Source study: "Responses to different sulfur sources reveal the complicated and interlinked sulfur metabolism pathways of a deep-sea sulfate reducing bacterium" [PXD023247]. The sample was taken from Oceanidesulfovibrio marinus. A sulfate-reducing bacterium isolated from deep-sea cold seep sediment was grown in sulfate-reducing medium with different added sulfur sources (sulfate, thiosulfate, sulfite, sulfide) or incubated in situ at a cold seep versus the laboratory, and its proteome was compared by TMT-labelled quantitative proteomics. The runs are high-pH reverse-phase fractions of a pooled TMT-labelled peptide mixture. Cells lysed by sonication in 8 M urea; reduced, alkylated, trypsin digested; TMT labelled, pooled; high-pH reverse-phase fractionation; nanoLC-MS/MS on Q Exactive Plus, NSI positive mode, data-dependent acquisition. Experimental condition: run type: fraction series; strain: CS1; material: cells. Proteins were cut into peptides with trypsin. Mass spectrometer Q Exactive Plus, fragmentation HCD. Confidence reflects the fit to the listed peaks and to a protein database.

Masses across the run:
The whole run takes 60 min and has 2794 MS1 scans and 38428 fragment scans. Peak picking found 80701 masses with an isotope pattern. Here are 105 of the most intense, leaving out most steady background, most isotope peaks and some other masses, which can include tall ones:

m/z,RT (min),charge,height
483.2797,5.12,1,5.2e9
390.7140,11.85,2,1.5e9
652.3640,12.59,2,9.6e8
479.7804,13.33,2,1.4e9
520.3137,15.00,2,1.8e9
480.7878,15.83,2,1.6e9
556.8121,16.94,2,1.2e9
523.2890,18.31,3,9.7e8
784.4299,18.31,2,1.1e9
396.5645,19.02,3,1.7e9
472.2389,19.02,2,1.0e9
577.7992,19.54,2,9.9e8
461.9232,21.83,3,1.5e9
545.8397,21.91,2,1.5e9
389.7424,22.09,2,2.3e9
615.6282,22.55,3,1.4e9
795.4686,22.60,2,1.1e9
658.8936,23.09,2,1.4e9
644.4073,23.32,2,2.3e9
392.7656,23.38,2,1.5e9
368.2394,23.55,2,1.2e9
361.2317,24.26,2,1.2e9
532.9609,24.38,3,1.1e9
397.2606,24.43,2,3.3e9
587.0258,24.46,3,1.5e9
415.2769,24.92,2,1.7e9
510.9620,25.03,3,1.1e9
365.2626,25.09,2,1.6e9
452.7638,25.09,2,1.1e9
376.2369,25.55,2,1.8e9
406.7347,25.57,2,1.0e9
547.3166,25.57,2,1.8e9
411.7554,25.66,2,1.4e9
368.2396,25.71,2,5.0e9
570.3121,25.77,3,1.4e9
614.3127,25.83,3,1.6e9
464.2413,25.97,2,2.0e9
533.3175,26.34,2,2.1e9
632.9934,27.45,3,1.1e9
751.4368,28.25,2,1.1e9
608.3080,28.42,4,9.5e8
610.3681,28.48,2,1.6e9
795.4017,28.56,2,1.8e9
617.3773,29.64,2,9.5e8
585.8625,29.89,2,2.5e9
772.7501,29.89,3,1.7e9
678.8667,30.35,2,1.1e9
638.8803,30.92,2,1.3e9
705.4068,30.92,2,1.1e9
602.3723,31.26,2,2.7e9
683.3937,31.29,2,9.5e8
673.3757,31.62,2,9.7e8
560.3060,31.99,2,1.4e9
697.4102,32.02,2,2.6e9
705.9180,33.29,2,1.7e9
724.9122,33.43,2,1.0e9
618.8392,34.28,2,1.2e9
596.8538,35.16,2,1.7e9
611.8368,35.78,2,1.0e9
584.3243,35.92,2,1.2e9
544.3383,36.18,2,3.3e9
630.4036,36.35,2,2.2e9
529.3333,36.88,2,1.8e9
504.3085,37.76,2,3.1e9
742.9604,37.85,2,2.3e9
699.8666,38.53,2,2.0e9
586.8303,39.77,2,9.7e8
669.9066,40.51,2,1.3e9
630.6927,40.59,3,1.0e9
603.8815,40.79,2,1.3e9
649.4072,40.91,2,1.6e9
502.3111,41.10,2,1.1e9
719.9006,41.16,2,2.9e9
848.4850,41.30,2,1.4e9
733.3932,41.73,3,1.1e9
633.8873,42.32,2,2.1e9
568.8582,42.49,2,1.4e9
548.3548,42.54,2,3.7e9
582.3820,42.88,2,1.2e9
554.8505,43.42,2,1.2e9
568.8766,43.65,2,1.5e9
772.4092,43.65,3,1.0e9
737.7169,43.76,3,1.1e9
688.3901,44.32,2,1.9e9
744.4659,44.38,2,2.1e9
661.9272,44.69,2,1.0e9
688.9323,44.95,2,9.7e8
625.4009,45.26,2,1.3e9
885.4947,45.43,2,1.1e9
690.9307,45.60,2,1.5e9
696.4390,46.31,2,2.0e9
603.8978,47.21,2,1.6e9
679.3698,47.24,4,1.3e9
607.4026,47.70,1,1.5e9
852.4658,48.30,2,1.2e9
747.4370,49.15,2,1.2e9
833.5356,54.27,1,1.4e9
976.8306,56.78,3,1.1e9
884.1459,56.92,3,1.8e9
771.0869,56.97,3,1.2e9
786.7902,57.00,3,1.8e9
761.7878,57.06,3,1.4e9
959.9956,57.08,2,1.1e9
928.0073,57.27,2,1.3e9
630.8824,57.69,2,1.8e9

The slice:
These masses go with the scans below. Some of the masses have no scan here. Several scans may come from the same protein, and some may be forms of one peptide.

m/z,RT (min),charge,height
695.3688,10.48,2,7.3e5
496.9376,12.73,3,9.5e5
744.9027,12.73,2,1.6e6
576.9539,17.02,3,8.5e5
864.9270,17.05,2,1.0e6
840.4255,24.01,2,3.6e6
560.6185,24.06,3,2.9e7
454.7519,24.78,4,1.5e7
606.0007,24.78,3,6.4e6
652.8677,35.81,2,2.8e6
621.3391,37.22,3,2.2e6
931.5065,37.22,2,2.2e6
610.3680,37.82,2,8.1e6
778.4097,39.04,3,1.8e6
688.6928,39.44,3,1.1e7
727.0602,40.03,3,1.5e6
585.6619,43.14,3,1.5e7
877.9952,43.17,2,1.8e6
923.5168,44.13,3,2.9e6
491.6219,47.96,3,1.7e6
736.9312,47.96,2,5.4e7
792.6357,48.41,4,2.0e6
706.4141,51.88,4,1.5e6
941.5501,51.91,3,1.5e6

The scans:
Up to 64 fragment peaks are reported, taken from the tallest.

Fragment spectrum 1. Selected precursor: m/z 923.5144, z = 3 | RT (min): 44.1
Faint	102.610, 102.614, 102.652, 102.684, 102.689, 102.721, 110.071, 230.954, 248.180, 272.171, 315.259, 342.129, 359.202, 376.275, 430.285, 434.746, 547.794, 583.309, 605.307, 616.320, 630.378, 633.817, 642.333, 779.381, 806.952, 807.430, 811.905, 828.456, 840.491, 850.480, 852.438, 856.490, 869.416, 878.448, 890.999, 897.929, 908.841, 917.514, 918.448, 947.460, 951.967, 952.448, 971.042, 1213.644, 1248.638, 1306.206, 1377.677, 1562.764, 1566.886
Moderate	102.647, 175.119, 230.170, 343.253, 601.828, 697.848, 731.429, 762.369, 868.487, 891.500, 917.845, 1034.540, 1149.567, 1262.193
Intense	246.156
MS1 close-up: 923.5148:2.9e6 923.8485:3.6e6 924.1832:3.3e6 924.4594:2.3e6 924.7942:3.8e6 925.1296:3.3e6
Fragment assignments: 175.119 (y1), 246.156 (y2), 828.456 (y8), 1566.886 (y15), 1213.644 (y23++), 343.253 (b1), 430.285 (b2), 601.828 (b9++), 806.952 (b13++), 856.490 (b14++), 971.042 (b16++), 1262.193 (b22++), 315.259 (a1), 917.514 (p-H2O+++), 917.845 (p-NH3+++), 583.309 (int PGTIVD), 230.170 (cleaved tag)
What it could be:
1. [TMT6plex]-ISTNAGC[Carbamidomethyl]LRPLTVVTQPGTIVDAR | 90%

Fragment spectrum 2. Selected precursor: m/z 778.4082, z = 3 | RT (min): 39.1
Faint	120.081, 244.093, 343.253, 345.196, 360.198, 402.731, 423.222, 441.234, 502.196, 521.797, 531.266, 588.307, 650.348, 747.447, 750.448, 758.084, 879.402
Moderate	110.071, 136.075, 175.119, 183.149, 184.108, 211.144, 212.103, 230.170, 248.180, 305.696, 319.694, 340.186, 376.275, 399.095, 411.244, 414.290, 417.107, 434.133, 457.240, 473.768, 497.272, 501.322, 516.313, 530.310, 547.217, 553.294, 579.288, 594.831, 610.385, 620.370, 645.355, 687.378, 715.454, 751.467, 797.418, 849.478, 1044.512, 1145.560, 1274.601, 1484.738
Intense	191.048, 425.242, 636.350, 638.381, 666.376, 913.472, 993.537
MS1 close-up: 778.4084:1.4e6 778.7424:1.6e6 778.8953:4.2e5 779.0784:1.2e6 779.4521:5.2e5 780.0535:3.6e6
Fragment assignments: 175.119 (y1), 360.198 (y3), 588.307 (y5), 687.378 (y6), 913.472 (y8), 457.240 (y8++), 1044.512 (y9), 1145.560 (y10), 1274.601 (y11), 1484.738 (y13), 343.253 (b1), 414.290 (b2), 501.322 (b3), 638.381 (b4), 319.694 (b4++), 849.478 (b6), 425.242 (b6++), 473.768 (b7++), 530.310 (b8++), 594.831 (b9++), 645.355 (b10++), 620.370 (b4-H2O), 521.797 (b8-NH3++), 636.350 (b10-H2O++), 610.385 (a4), 183.149 (int PL-CO), 184.108 (int PN-CO), 211.144 (int PL), 212.103 (int PN), 340.186 (int PLE), 441.234 (int PLET), 110.071 (imm. H), 230.170 (cleaved tag)
What it could be:
1. [TMT6plex]-LASHPNPLETMPEVVEQGR | 99%

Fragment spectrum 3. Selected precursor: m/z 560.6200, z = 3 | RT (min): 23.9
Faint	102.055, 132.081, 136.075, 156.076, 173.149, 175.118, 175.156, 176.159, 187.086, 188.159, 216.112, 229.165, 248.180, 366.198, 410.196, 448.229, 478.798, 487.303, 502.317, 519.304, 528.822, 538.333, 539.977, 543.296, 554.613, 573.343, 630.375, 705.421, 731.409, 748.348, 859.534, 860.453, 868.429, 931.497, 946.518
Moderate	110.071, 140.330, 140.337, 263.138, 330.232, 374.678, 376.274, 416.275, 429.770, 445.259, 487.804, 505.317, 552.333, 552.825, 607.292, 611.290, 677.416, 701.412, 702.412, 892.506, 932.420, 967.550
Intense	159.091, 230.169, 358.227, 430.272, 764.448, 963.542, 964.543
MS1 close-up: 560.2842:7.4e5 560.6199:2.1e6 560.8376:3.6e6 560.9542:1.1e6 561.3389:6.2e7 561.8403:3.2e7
Fragment assignments: 175.118 (y1), 448.229 (y3), 611.290 (y4), 748.348 (y5), 374.678 (y5++), 410.196 (y6++), 573.343 (b3), 731.409 (b5), 860.453 (b6), 931.497 (b7), 102.055 (imm. E), 110.071 (imm. H), 136.075 (imm. Y), 159.091 (imm. W), 230.169 (cleaved tag)
What it could be:
1. [TMT6plex]-TLETGEAHYWSR isolated at M+1 | 75%
2. other | 25%

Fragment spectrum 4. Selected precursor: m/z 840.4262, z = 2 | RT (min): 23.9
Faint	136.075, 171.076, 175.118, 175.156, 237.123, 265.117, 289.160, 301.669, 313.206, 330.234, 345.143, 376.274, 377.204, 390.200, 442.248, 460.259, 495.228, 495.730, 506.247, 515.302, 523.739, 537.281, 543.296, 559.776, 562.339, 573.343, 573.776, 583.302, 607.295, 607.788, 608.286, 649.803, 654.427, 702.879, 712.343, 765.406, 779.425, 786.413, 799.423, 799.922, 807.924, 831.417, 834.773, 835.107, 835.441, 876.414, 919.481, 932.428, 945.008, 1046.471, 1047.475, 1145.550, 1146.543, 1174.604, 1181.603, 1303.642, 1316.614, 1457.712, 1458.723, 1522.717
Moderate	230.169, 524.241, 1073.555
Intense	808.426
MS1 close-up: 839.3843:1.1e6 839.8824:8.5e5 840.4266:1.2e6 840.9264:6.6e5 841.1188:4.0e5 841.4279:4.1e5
Fragment assignments: 376.274 (y1), 562.339 (y3), 919.481 (y7), 1073.555 (y9), 537.281 (y9++), 1174.604 (y10), 1303.642 (y11), 377.204 (b1), 506.247 (b2), 607.295 (b3), 932.428 (b8), 442.248 (b2-CH4SO), 543.296 (b3-CH4SO), 808.426 (p-CH4SO++), 831.417 (p-H2O++), 230.169 (cleaved tag)
What it could be:
1. [TMT6plex]-M[Oxidation]ETPGGGGWGEK[TMT6plex] | 90%

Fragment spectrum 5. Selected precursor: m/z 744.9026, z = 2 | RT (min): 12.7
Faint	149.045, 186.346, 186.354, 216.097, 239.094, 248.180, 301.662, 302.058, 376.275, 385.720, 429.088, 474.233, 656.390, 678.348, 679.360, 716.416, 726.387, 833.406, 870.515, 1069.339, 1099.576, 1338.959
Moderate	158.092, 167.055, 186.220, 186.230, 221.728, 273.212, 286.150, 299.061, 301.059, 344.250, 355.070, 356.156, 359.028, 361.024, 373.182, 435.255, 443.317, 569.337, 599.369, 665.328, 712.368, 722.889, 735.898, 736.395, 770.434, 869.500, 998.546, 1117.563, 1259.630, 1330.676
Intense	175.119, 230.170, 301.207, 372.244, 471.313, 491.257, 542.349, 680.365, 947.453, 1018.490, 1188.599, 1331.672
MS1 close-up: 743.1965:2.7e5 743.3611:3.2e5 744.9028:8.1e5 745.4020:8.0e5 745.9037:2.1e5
Fragment assignments: 175.119 (y1), 491.257 (y4), 833.406 (y7), 947.453 (y9), 474.233 (y9++), 1018.490 (y10), 1117.563 (y11), 1188.599 (y12), 301.207 (b1), 372.244 (b2), 471.313 (b3), 542.349 (b4), 599.369 (b5), 656.390 (b6), 770.434 (b7), 869.500 (b8), 998.546 (b9), 158.092 (y1-NH3), 286.150 (y2-NH3), 373.182 (y3-NH3), 273.212 (a1), 344.250 (a2), 443.317 (a3), 735.898 (p-H2O++), 216.097 (int SQ), 230.170 (cleaved tag), 736.395 (p-H2O++ isotope)
What it could be:
1. [TMT6plex]-AAVAGGNVETSQR | 99%

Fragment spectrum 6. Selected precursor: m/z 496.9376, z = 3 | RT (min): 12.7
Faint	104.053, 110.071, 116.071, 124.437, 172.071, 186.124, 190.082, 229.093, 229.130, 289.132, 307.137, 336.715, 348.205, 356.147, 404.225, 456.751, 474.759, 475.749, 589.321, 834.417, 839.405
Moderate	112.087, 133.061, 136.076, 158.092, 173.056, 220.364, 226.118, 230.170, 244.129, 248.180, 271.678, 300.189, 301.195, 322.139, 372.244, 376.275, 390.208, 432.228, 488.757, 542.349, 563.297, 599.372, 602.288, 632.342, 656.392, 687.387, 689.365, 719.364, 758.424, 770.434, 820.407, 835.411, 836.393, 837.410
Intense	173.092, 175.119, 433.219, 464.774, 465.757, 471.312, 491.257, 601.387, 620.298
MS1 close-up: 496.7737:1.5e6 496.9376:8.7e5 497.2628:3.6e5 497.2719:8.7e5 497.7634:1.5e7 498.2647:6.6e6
Same neutral mass as scan 5, at another charge and at about the same time. The peaks in common include scan 5's b2, b3, b4, b5, b6, b7, y1 and y4.
Fragment assignments: 175.119 (y1), 390.208 (y3), 491.257 (y4), 620.298 (y5), 719.364 (y6), 372.244 (b2), 471.312 (b3), 542.349 (b4), 599.372 (b5), 656.392 (b6), 770.434 (b7), 158.092 (y1-NH3), 602.288 (y5-H2O), 229.093 (int GGN), 112.087 (imm. R-NH3), 230.170 (cleaved tag)
What it could be:
1. [TMT6plex]-AAVAGGNVETSQR | 99%

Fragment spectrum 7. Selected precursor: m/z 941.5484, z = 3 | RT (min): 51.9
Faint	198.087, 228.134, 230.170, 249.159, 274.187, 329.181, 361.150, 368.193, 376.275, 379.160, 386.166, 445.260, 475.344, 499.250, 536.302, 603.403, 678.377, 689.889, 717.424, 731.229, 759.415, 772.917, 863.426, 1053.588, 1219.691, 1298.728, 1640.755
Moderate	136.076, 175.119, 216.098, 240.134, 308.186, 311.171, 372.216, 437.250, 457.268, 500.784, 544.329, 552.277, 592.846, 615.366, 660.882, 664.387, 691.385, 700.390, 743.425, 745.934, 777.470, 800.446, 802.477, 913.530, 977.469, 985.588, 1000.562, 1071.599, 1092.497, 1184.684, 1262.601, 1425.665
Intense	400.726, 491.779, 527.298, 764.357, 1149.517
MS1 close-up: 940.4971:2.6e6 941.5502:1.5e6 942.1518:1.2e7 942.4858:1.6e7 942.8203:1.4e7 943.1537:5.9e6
Fragment assignments: 376.275 (y1), 475.344 (y2), 603.403 (y3), 985.588 (y7), 1219.691 (y9), 660.882 (b7++), 717.424 (b8++), 745.934 (b9++), 802.477 (b10++), 743.425 (y12-NH3++), 230.170 (cleaved tag)
What it could be:
1. [TMT6plex]-K[TMT6plex]EFEVTQLGIFSPDAVQVK[TMT6plex] | 90%
Likely interfering peptide: [TMT6plex]-SGAVAQGLSAINTYIGDNVPDDYVR (3+), giving 175.119 (y1), 274.187 (y2), 437.250 (y3), 445.260 (b3), 544.329 (b4), 552.277 (y4), 615.366 (b5), 764.357 (y6), 800.446 (b7), 863.426 (y7), 913.530 (b8), 977.469 (y8), 1000.562 (b9), 1071.599 (b10), 1092.497 (y9), 1149.517 (y10), 1184.684 (b11), 1262.601 (y11), 1298.728 (b12), 1425.665 (y12), 1640.755 (y14)

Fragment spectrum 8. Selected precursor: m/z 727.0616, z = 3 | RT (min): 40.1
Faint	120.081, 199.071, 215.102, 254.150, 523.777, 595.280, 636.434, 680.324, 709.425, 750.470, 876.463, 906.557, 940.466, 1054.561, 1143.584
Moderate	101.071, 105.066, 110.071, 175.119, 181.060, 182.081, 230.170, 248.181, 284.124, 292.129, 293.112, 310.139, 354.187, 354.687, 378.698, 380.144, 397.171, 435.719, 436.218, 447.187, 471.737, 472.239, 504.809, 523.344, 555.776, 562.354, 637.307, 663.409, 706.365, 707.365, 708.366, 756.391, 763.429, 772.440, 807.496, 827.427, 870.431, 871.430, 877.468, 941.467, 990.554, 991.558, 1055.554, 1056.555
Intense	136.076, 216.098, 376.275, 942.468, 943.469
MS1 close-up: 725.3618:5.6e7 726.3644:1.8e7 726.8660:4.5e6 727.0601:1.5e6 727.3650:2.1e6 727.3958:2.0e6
Fragment assignments: 376.275 (y1), 523.344 (y2), 636.434 (y3), 750.470 (y4), 807.496 (y5), 906.557 (y6), 756.391 (b4), 378.698 (b4++), 827.427 (b5), 555.776 (b8++), 637.307 (b9++), 763.429 (b5-CH4SO), 284.124 (int PGE), 447.187 (int PGEY), 110.071 (imm. H), 120.081 (imm. F), 136.076 (imm. Y), 230.170 (cleaved tag)
What it could be:
1. [TMT6plex]-M[Oxidation]EIHAPGEYVGNIFK[TMT6plex] | 99%

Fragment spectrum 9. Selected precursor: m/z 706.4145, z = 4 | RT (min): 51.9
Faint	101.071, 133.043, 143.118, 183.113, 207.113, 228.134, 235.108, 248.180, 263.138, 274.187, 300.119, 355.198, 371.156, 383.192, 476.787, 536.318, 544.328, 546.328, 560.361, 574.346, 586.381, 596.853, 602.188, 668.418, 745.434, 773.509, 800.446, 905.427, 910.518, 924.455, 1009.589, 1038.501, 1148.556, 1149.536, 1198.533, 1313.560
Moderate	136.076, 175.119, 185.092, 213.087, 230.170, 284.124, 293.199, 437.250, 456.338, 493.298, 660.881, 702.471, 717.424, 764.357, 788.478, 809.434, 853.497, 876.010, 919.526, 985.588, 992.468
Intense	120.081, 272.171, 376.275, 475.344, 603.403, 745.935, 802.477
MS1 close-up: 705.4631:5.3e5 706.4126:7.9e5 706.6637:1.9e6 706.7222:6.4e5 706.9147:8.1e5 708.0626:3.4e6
The same neutral mass as scan 7, in a different charge state and at about the same time. The peaks in common include that scan's b7++, b8++, b9++, b10++, y1, y2, y3 and y7.
Fragment assignments: 376.275 (y1), 475.344 (y2), 603.403 (y3), 702.471 (y4), 773.509 (y5), 985.588 (y7), 493.298 (y7++), 546.328 (b5++), 596.853 (b6++), 660.881 (b7++), 717.424 (b8++), 745.935 (b9++), 802.477 (b10++), 876.010 (b11++), 919.526 (b12++), 586.381 (y3-NH3), 910.518 (b12-H2O++), 185.092 (int SP), 207.113 (int FS-CO), 213.087 (int PD), 228.134 (int VQ), 235.108 (int FS), 284.124 (int PDA), 300.119 (int SPD), 371.156 (int SPDA), 383.192 (int PDAV), 101.071 (imm. Q), 120.081 (imm. F), 230.170 (cleaved tag)
What it could be:
1. [TMT6plex]-K[TMT6plex]EFEVTQLGIFSPDAVQVK[TMT6plex] | 99%

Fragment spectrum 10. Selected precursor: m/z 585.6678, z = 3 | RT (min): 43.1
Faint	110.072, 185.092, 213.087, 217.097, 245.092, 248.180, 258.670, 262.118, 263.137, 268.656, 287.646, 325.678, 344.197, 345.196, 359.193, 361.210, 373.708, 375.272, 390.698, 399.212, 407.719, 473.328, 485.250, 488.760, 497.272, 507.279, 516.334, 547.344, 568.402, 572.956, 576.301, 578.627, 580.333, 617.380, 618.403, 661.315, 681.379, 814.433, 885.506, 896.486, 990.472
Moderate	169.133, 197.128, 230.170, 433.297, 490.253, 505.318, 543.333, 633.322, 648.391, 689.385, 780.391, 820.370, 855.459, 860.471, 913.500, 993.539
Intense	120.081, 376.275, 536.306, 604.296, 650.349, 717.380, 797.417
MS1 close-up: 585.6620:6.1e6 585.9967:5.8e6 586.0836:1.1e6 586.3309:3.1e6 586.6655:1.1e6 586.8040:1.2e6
Fragment assignments: 376.275 (y1), 433.297 (y2), 580.333 (y3), 681.379 (y4), 547.344 (b3), 648.391 (b4), 860.471 (b6), 516.334 (y3-CH4SO), 617.380 (y4-CH4SO), 120.081 (imm. F), 230.170 (cleaved tag)
What it could be:
1. [TMT6plex]-FGITPDLTTM[Oxidation]GK[TMT6plex] | 90%

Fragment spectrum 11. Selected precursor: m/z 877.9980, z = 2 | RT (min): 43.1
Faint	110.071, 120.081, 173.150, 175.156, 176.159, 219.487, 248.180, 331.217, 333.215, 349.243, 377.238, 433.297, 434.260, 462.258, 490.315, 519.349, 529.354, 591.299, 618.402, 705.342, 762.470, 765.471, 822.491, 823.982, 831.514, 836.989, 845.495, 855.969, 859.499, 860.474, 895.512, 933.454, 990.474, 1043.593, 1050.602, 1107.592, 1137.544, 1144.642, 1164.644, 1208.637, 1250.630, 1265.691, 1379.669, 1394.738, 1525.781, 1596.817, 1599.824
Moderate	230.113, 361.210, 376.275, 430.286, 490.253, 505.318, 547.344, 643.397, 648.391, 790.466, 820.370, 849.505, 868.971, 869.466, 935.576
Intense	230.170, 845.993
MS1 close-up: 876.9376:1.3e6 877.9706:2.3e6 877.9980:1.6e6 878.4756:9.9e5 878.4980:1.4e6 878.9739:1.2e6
The same neutral mass as scan 10, in a different charge state and at about the same time. Recurring here: that scan's b3, b4, b6, y1 and y2.
Fragment assignments: 376.275 (y1), 433.297 (y2), 895.512 (y6), 1107.592 (y8), 1208.637 (y9), 377.238 (b1), 434.260 (b2), 547.344 (b3), 648.391 (b4), 860.474 (b6), 831.514 (y6-CH4SO), 1043.593 (y8-CH4SO), 1144.642 (y9-CH4SO), 349.243 (a1), 519.349 (a3), 845.993 (p-CH4SO++), 120.081 (imm. F), 230.170 (cleaved tag)
What it could be:
1. [TMT6plex]-FGITPDLTTM[Oxidation]GK[TMT6plex] | 90%

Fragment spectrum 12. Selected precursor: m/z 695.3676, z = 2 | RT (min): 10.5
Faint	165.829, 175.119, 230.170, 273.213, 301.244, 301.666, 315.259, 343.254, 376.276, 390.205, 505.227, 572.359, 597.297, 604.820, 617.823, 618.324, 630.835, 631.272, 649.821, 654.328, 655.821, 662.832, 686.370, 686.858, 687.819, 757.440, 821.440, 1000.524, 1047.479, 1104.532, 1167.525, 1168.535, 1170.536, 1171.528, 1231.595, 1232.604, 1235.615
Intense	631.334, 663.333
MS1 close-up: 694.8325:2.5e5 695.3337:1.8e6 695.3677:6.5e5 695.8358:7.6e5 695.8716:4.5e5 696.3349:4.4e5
Fragment assignments: 175.119 (y1), 390.205 (y3), 1047.479 (y9), 343.254 (b1), 572.359 (b3), 1000.524 (b7), 315.259 (a1), 686.858 (p-NH3++), 230.170 (cleaved tag)
What it could be:
1. [TMT6plex]-LTQNNAEQSR | 90%

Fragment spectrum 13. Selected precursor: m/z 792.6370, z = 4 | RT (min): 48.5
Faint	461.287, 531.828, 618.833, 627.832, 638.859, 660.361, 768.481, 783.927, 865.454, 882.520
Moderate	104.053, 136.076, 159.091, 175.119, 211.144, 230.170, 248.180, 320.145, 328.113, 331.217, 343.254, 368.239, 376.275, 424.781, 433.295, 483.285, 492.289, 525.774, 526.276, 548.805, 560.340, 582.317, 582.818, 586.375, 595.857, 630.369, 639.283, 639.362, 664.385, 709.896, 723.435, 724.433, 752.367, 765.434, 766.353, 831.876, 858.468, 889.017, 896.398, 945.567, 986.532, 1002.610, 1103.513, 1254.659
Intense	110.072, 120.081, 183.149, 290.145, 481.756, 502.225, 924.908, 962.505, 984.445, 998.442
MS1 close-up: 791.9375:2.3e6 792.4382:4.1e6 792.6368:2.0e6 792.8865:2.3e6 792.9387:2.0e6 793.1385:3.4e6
Fragment assignments: 175.119 (y1), 290.145 (y2), 502.225 (y4), 639.283 (y5), 320.145 (y5++), 752.367 (y6), 865.454 (y7), 962.505 (y8), 481.756 (y8++), 660.361 (y11++), 343.254 (b1), 664.385 (b4), 765.434 (b5), 766.353 (b11++), 831.876 (b12++), 896.398 (b13++), 924.908 (b14++), 998.442 (b15++), 1103.513 (b17++), 183.149 (int PI-CO), 211.144 (int PI), 328.113 (int PDD), 461.287 (int PLIH), 104.053 (imm. M), 110.072 (imm. H), 120.081 (imm. F), 136.076 (imm. Y), 230.170 (cleaved tag)
What it could be:
1. [TMT6plex]-ITGYTPEQC[Carbamidomethyl]HDMEGFPIPLIHPDDR | 99%

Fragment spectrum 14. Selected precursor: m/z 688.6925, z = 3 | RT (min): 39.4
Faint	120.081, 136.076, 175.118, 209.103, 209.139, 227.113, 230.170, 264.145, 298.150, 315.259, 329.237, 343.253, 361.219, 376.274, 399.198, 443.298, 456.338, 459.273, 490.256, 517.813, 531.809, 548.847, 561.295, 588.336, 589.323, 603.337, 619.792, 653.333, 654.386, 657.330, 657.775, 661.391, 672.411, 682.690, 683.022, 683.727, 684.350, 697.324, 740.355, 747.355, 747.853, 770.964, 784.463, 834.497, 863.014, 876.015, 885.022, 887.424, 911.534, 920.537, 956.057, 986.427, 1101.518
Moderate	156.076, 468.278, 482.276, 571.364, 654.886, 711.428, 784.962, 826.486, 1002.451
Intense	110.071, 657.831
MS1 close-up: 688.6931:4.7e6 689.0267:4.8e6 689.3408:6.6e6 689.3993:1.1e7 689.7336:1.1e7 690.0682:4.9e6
Fragment assignments: 175.118 (y1), 361.219 (y3), 490.256 (y4), 740.355 (y6), 887.424 (y7), 1002.451 (y8), 1101.518 (y9), 619.792 (y10++), 747.355 (y13++), 343.253 (b1), 456.338 (b2), 571.364 (b3), 672.411 (b4), 826.486 (b6), 482.276 (b7++), 531.809 (b8++), 589.323 (b9++), 315.259 (a1), 682.690 (p-H2O+++), 110.071 (imm. H), 120.081 (imm. F), 136.076 (imm. Y), 230.170 (cleaved tag), 683.022 (p-H2O+++ isotope), 747.853 (y13++ isotope)
What it could be:
1. [TMT6plex]-LIDTPGHVDFSYEVSR | 99%

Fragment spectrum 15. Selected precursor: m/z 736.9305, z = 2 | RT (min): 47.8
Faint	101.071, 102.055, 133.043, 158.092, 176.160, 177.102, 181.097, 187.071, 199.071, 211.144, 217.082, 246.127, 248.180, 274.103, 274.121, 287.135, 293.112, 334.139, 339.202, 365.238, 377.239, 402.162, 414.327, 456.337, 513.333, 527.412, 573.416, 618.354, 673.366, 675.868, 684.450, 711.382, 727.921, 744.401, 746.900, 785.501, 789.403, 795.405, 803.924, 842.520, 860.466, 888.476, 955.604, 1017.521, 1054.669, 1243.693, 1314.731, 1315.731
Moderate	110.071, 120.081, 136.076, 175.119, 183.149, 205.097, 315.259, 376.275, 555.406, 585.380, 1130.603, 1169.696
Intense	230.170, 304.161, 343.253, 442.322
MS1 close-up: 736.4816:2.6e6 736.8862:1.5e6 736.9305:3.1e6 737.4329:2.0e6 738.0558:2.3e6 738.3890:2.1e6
Fragment assignments: 175.119 (y1), 304.161 (y2), 789.403 (y7), 888.476 (y8), 1017.521 (y9), 1130.603 (y10), 343.253 (b1), 456.337 (b2), 585.380 (b3), 684.450 (b4), 785.501 (b5), 842.520 (b6), 955.604 (b7), 1054.669 (b8), 1169.696 (b9), 158.092 (y1-NH3), 287.135 (y2-NH3), 402.162 (y3-NH3), 315.259 (a1), 727.921 (p-H2O++), 102.055 (imm. E), 230.170 (cleaved tag)
What it could be:
1. [TMT6plex]-ILEVTGLVDER | 99%

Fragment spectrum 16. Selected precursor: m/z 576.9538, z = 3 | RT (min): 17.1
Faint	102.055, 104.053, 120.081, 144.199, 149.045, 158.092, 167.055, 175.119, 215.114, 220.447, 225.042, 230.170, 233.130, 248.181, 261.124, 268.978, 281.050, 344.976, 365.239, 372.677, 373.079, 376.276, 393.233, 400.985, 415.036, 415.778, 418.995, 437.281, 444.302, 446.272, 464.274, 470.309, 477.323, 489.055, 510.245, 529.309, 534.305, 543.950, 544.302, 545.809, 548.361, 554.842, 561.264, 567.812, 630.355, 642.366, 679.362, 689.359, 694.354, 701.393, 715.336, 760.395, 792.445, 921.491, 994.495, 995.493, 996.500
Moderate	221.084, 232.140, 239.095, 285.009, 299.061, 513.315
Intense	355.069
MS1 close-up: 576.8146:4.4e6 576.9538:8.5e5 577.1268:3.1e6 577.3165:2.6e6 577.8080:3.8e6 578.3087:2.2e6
Fragment assignments: 175.119 (y1), 446.272 (y4), 694.354 (y6), 995.493 (y9), 158.092 (y1-NH3), 529.309 (y5-CH4SO), 630.355 (y6-CH4SO), 701.393 (y7-CH4SO), 561.264 (y11-H2O++), 102.055 (imm. E), 104.053 (imm. M), 230.170 (cleaved tag), 996.500 (y9 isotope)
What it could be:
1. [TMT6plex]-M[Oxidation]VNSGTEATM[Oxidation]SALR | 90%
Likely interfering peptide: [TMT6plex]-YASQLEGR (2+), giving 232.140 (y2), 464.274 (b2), 679.362 (b4), 689.359 (y6), 760.395 (y7), 792.445 (b5), 921.491 (b6)

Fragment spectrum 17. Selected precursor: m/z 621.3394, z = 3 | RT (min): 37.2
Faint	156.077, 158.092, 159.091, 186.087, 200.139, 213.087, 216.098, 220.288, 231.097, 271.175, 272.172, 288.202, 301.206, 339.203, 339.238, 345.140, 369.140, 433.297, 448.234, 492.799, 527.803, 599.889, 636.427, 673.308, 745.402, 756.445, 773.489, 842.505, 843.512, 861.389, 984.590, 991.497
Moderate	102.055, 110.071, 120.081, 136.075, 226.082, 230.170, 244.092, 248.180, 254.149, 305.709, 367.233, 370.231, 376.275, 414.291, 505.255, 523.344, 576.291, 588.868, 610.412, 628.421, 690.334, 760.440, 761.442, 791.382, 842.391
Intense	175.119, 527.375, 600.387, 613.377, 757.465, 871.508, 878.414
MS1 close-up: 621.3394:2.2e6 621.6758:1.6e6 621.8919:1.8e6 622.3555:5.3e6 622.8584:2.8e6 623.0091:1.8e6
Fragment assignments: 175.119 (y1), 288.202 (y2), 448.234 (y3), 505.255 (y4), 576.291 (y5), 690.334 (y6), 791.382 (y7), 878.414 (y8), 991.497 (y9), 301.206 (b1), 414.291 (b2), 527.375 (b3), 628.421 (b4), 757.465 (b5), 871.508 (b6), 984.590 (b7), 158.092 (y1-NH3), 271.175 (y2-NH3), 673.308 (y6-NH3), 861.389 (y8-NH3), 610.412 (b4-H2O), 843.512 (a6), 186.087 (int NA), 213.087 (int TE-H2O), 216.098 (int TN), 226.082 (int EN-H2O), 231.097 (int TE), 244.092 (int EN), 345.140 (int TEN), 102.055 (imm. E), 230.170 (cleaved tag)
What it could be:
1. [TMT6plex]-ALITENISTNAGC[Carbamidomethyl]LR | 99%

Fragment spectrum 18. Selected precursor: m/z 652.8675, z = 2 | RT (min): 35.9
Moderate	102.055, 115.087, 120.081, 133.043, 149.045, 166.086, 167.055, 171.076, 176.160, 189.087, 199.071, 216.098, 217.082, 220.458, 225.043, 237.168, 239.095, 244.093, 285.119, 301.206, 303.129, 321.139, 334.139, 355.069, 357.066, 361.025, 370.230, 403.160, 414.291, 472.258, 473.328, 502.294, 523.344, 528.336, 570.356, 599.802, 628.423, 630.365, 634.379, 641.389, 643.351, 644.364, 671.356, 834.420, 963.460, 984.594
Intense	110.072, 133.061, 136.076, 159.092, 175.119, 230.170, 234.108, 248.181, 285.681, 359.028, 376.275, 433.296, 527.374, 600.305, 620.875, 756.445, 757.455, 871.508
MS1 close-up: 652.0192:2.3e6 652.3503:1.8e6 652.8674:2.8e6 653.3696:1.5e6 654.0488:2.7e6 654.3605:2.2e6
Compared with scan 17, the neutral mass is about 557.28 Da lighter. The peaks in common include scan 17's b1, b2, b3, b4, b6 and b7. Shifted by that mass: that scan's y6 to 133.061 (y1 here), y7 to 234.108 (y2 here), y8 to 321.139 (y3 here).
Fragment assignments: 133.061 (y1), 234.108 (y2), 321.139 (y3), 301.206 (b1), 414.291 (b2), 527.374 (b3), 628.423 (b4), 871.508 (b6), 984.594 (b7), 216.098 (y2-H2O), 217.082 (y2-NH3), 303.129 (y3-H2O), 102.055 (imm. E), 230.170 (cleaved tag)
What it could be:
1. [TMT6plex]-ALITENISTN | 99%

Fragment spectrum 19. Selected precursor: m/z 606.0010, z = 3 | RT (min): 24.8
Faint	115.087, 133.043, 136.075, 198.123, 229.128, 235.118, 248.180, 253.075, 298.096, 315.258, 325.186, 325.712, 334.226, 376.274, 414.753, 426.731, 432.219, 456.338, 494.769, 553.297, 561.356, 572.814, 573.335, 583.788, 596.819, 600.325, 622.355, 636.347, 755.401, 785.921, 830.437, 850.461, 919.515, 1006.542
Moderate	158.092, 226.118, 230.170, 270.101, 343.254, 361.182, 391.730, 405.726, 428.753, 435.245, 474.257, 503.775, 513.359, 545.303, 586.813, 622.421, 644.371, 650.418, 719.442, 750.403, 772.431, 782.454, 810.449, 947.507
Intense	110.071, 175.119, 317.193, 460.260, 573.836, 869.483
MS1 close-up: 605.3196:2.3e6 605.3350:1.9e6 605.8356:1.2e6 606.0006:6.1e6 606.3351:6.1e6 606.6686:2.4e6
Fragment assignments: 175.119 (y1), 317.193 (y3), 432.219 (y4), 545.303 (y5), 644.371 (y6), 772.431 (y7), 869.483 (y8), 435.245 (y8++), 1006.542 (y9), 503.775 (y9++), 583.788 (y10++), 343.254 (b1), 456.338 (b2), 513.359 (b3), 650.418 (b4), 325.712 (b4++), 810.449 (b5), 405.726 (b5++), 947.507 (b6), 474.257 (b6++), 586.813 (b8++), 636.347 (b9++), 750.403 (b11++), 785.921 (b12++), 158.092 (y1-NH3), 229.128 (y2-NH3), 755.401 (y7-NH3), 426.731 (y8-NH3++), 494.769 (y9-H2O++), 315.258 (a1), 622.421 (a4), 782.454 (a5), 919.515 (a6), 600.325 (p-NH3+++), 198.123 (int PQ-CO), 226.118 (int PQ), 235.118 (int HP), 270.101 (int HC[Carbamidomethyl]-CO), 298.096 (int HC[Carbamidomethyl]), 325.186 (int PQV), 553.297 (int PQVLD), 110.071 (imm. H), 133.043 (imm. C(cam)), 230.170 (cleaved tag)
What it could be:
1. [TMT6plex]-LLGHC[Carbamidomethyl]HPQVLDAAR | 99%

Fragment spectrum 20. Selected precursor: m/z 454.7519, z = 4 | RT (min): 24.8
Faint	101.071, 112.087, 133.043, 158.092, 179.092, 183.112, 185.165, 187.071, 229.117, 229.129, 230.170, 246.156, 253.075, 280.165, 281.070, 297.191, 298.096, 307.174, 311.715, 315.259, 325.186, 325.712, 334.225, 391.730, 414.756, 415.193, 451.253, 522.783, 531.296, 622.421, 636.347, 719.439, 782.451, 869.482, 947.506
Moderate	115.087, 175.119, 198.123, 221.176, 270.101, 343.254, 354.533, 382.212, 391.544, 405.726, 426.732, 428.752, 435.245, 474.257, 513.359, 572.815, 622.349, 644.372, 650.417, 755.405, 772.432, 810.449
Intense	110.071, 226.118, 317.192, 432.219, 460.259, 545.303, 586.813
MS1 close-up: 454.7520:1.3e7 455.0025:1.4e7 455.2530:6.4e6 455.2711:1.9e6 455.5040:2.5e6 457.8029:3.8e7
The same neutral mass as scan 19, at another charge and at about the same time. Recurring here: scan 19's y1, y3, y4, y5, y6, y7, y8 and y8++.
Fragment assignments: 175.119 (y1), 246.156 (y2), 317.192 (y3), 432.219 (y4), 545.303 (y5), 644.372 (y6), 772.432 (y7), 869.482 (y8), 435.245 (y8++), 343.254 (b1), 513.359 (b3), 650.417 (b4), 325.712 (b4++), 810.449 (b5), 405.726 (b5++), 947.506 (b6), 474.257 (b6++), 522.783 (b7++), 586.813 (b8++), 391.544 (b8+++), 636.347 (b9++), 158.092 (y1-NH3), 229.129 (y2-NH3), 415.193 (y4-NH3), 755.405 (y7-NH3), 426.732 (y8-NH3++), 315.259 (a1), 622.421 (a4), 782.451 (a5), 187.071 (int DA), 198.123 (int PQ-CO), 226.118 (int PQ), 229.117 (int LD), 270.101 (int HC[Carbamidomethyl]-CO), 298.096 (int HC[Carbamidomethyl]), 325.186 (int PQV), 101.071 (imm. Q), 110.071 (imm. H), 112.087 (imm. R-NH3), 133.043 (imm. C(cam)), 230.170 (cleaved tag)
What it could be:
1. [TMT6plex]-LLGHC[Carbamidomethyl]HPQVLDAAR | 99%

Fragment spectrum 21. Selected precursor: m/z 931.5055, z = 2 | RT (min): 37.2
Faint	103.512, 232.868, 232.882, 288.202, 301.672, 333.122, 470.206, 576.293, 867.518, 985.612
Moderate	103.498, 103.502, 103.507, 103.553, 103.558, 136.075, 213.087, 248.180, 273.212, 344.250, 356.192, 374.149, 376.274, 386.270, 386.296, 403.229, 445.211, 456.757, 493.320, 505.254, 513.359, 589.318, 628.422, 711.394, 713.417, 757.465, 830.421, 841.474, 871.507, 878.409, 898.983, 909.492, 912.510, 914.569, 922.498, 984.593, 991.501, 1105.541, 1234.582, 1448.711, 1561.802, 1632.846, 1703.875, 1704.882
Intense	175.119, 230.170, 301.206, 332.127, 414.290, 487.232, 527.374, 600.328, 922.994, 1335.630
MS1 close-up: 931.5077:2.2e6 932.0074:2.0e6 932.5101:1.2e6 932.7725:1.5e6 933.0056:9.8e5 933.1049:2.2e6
The same neutral mass as scan 17, at another charge and at about the same time. The peaks in common include that scan's b6, b7, y1, y2, y4, y5, y8 and y9.
Fragment assignments: 175.119 (y1), 288.202 (y2), 505.254 (y4), 576.293 (y5), 878.409 (y8), 991.501 (y9), 1105.541 (y10), 1234.582 (y11), 1335.630 (y12), 1448.711 (y13), 1561.802 (y14), 301.206 (b1), 414.290 (b2), 527.374 (b3), 628.422 (b4), 757.465 (b5), 871.507 (b6), 984.593 (b7), 273.212 (a1), 386.296 (a2), 922.498 (p-H2O++), 922.994 (p-NH3++), 230.170 (cleaved tag)
What it could be:
1. [TMT6plex]-ALITENISTNAGC[Carbamidomethyl]LR | 99%

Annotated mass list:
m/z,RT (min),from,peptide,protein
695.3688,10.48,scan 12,[TMT6plex]-LTQNNAEQSR,histidine kinase (A0ABX6NK05)
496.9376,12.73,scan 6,[TMT6plex]-AAVAGGNVETSQR,Hydantoinase B/oxoprolinase family protein (A0ABX6NHM8)
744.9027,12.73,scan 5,[TMT6plex]-AAVAGGNVETSQR,Hydantoinase B/oxoprolinase family protein (A0ABX6NHM8)
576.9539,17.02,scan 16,[TMT6plex]-M[Oxidation]VNSGTEATM[Oxidation]SALR,hemL
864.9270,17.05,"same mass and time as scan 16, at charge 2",[TMT6plex]-M[Oxidation]VNSGTEATM[Oxidation]SALR,hemL
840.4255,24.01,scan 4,[TMT6plex]-M[Oxidation]ETPGGGGWGEK[TMT6plex],Hydantoinase B/oxoprolinase family protein (A0ABX6NHM8)
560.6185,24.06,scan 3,[TMT6plex]-TLETGEAHYWSR isolated at M+1 (uncertain),-
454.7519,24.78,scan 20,[TMT6plex]-LLGHC[Carbamidomethyl]HPQVLDAAR,hemL
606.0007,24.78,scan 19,[TMT6plex]-LLGHC[Carbamidomethyl]HPQVLDAAR,hemL
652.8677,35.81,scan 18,[TMT6plex]-ALITENISTN,Hydantoinase B/oxoprolinase family protein (A0ABX6NHM8)
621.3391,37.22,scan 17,[TMT6plex]-ALITENISTNAGC[Carbamidomethyl]LR,Hydantoinase B/oxoprolinase family protein (A0ABX6NHM8)
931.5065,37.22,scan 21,[TMT6plex]-ALITENISTNAGC[Carbamidomethyl]LR,Hydantoinase B/oxoprolinase family protein (A0ABX6NHM8)
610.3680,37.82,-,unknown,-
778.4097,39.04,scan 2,[TMT6plex]-LASHPNPLETMPEVVEQGR,histidine kinase (A0ABX6NK05)
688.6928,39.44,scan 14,[TMT6plex]-LIDTPGHVDFSYEVSR,lepA
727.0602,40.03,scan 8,[TMT6plex]-M[Oxidation]EIHAPGEYVGNIFK[TMT6plex],lepA
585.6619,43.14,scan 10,[TMT6plex]-FGITPDLTTM[Oxidation]GK[TMT6plex],hemL
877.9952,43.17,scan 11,[TMT6plex]-FGITPDLTTM[Oxidation]GK[TMT6plex],hemL
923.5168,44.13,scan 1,[TMT6plex]-ISTNAGC[Carbamidomethyl]LRPLTVVTQPGTIVDAR,Hydantoinase B/oxoprolinase family protein (A0ABX6NHM8)
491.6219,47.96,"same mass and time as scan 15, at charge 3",[TMT6plex]-ILEVTGLVDER,lepA
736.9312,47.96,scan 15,[TMT6plex]-ILEVTGLVDER,lepA
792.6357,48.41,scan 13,[TMT6plex]-ITGYTPEQC[Carbamidomethyl]HDMEGFPIPLIHPDDR,histidine kinase (A0ABX6NK05)
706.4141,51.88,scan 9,[TMT6plex]-K[TMT6plex]EFEVTQLGIFSPDAVQVK[TMT6plex],lepA
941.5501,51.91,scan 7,[TMT6plex]-K[TMT6plex]EFEVTQLGIFSPDAVQVK[TMT6plex],lepA

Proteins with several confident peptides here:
- Scans 1, 4, 5, 6, 17, 18 and 21: 5 peptides of Hydantoinase B/oxoprolinase family protein (E8L03_14580, A0ABX6NHM8). These scans cover residues 296-325, 328-340 and 515-526 of its 526 residues.
- Scans 2, 12 and 13: 3 peptides of histidine kinase (E8L03_19595, A0ABX6NK05). These scans cover residues 118-127, 146-164 and 313-337 of its 930 residues.
- Scans 7, 8, 9, 14 and 15: 4 peptides of Elongation factor 4 (lepA, A0A6P1ZBW1). These scans cover residues 27-37, 78-93, 233-251 and 409-423 of its 601 residues.
- Scans 10, 11, 16, 19 and 20: 3 peptides of Glutamate-1-semialdehyde 2,1-aminomutase (hemL, A0A6P1ZE28). These scans cover residues 63-76, 111-124 and 254-265 of its 422 residues.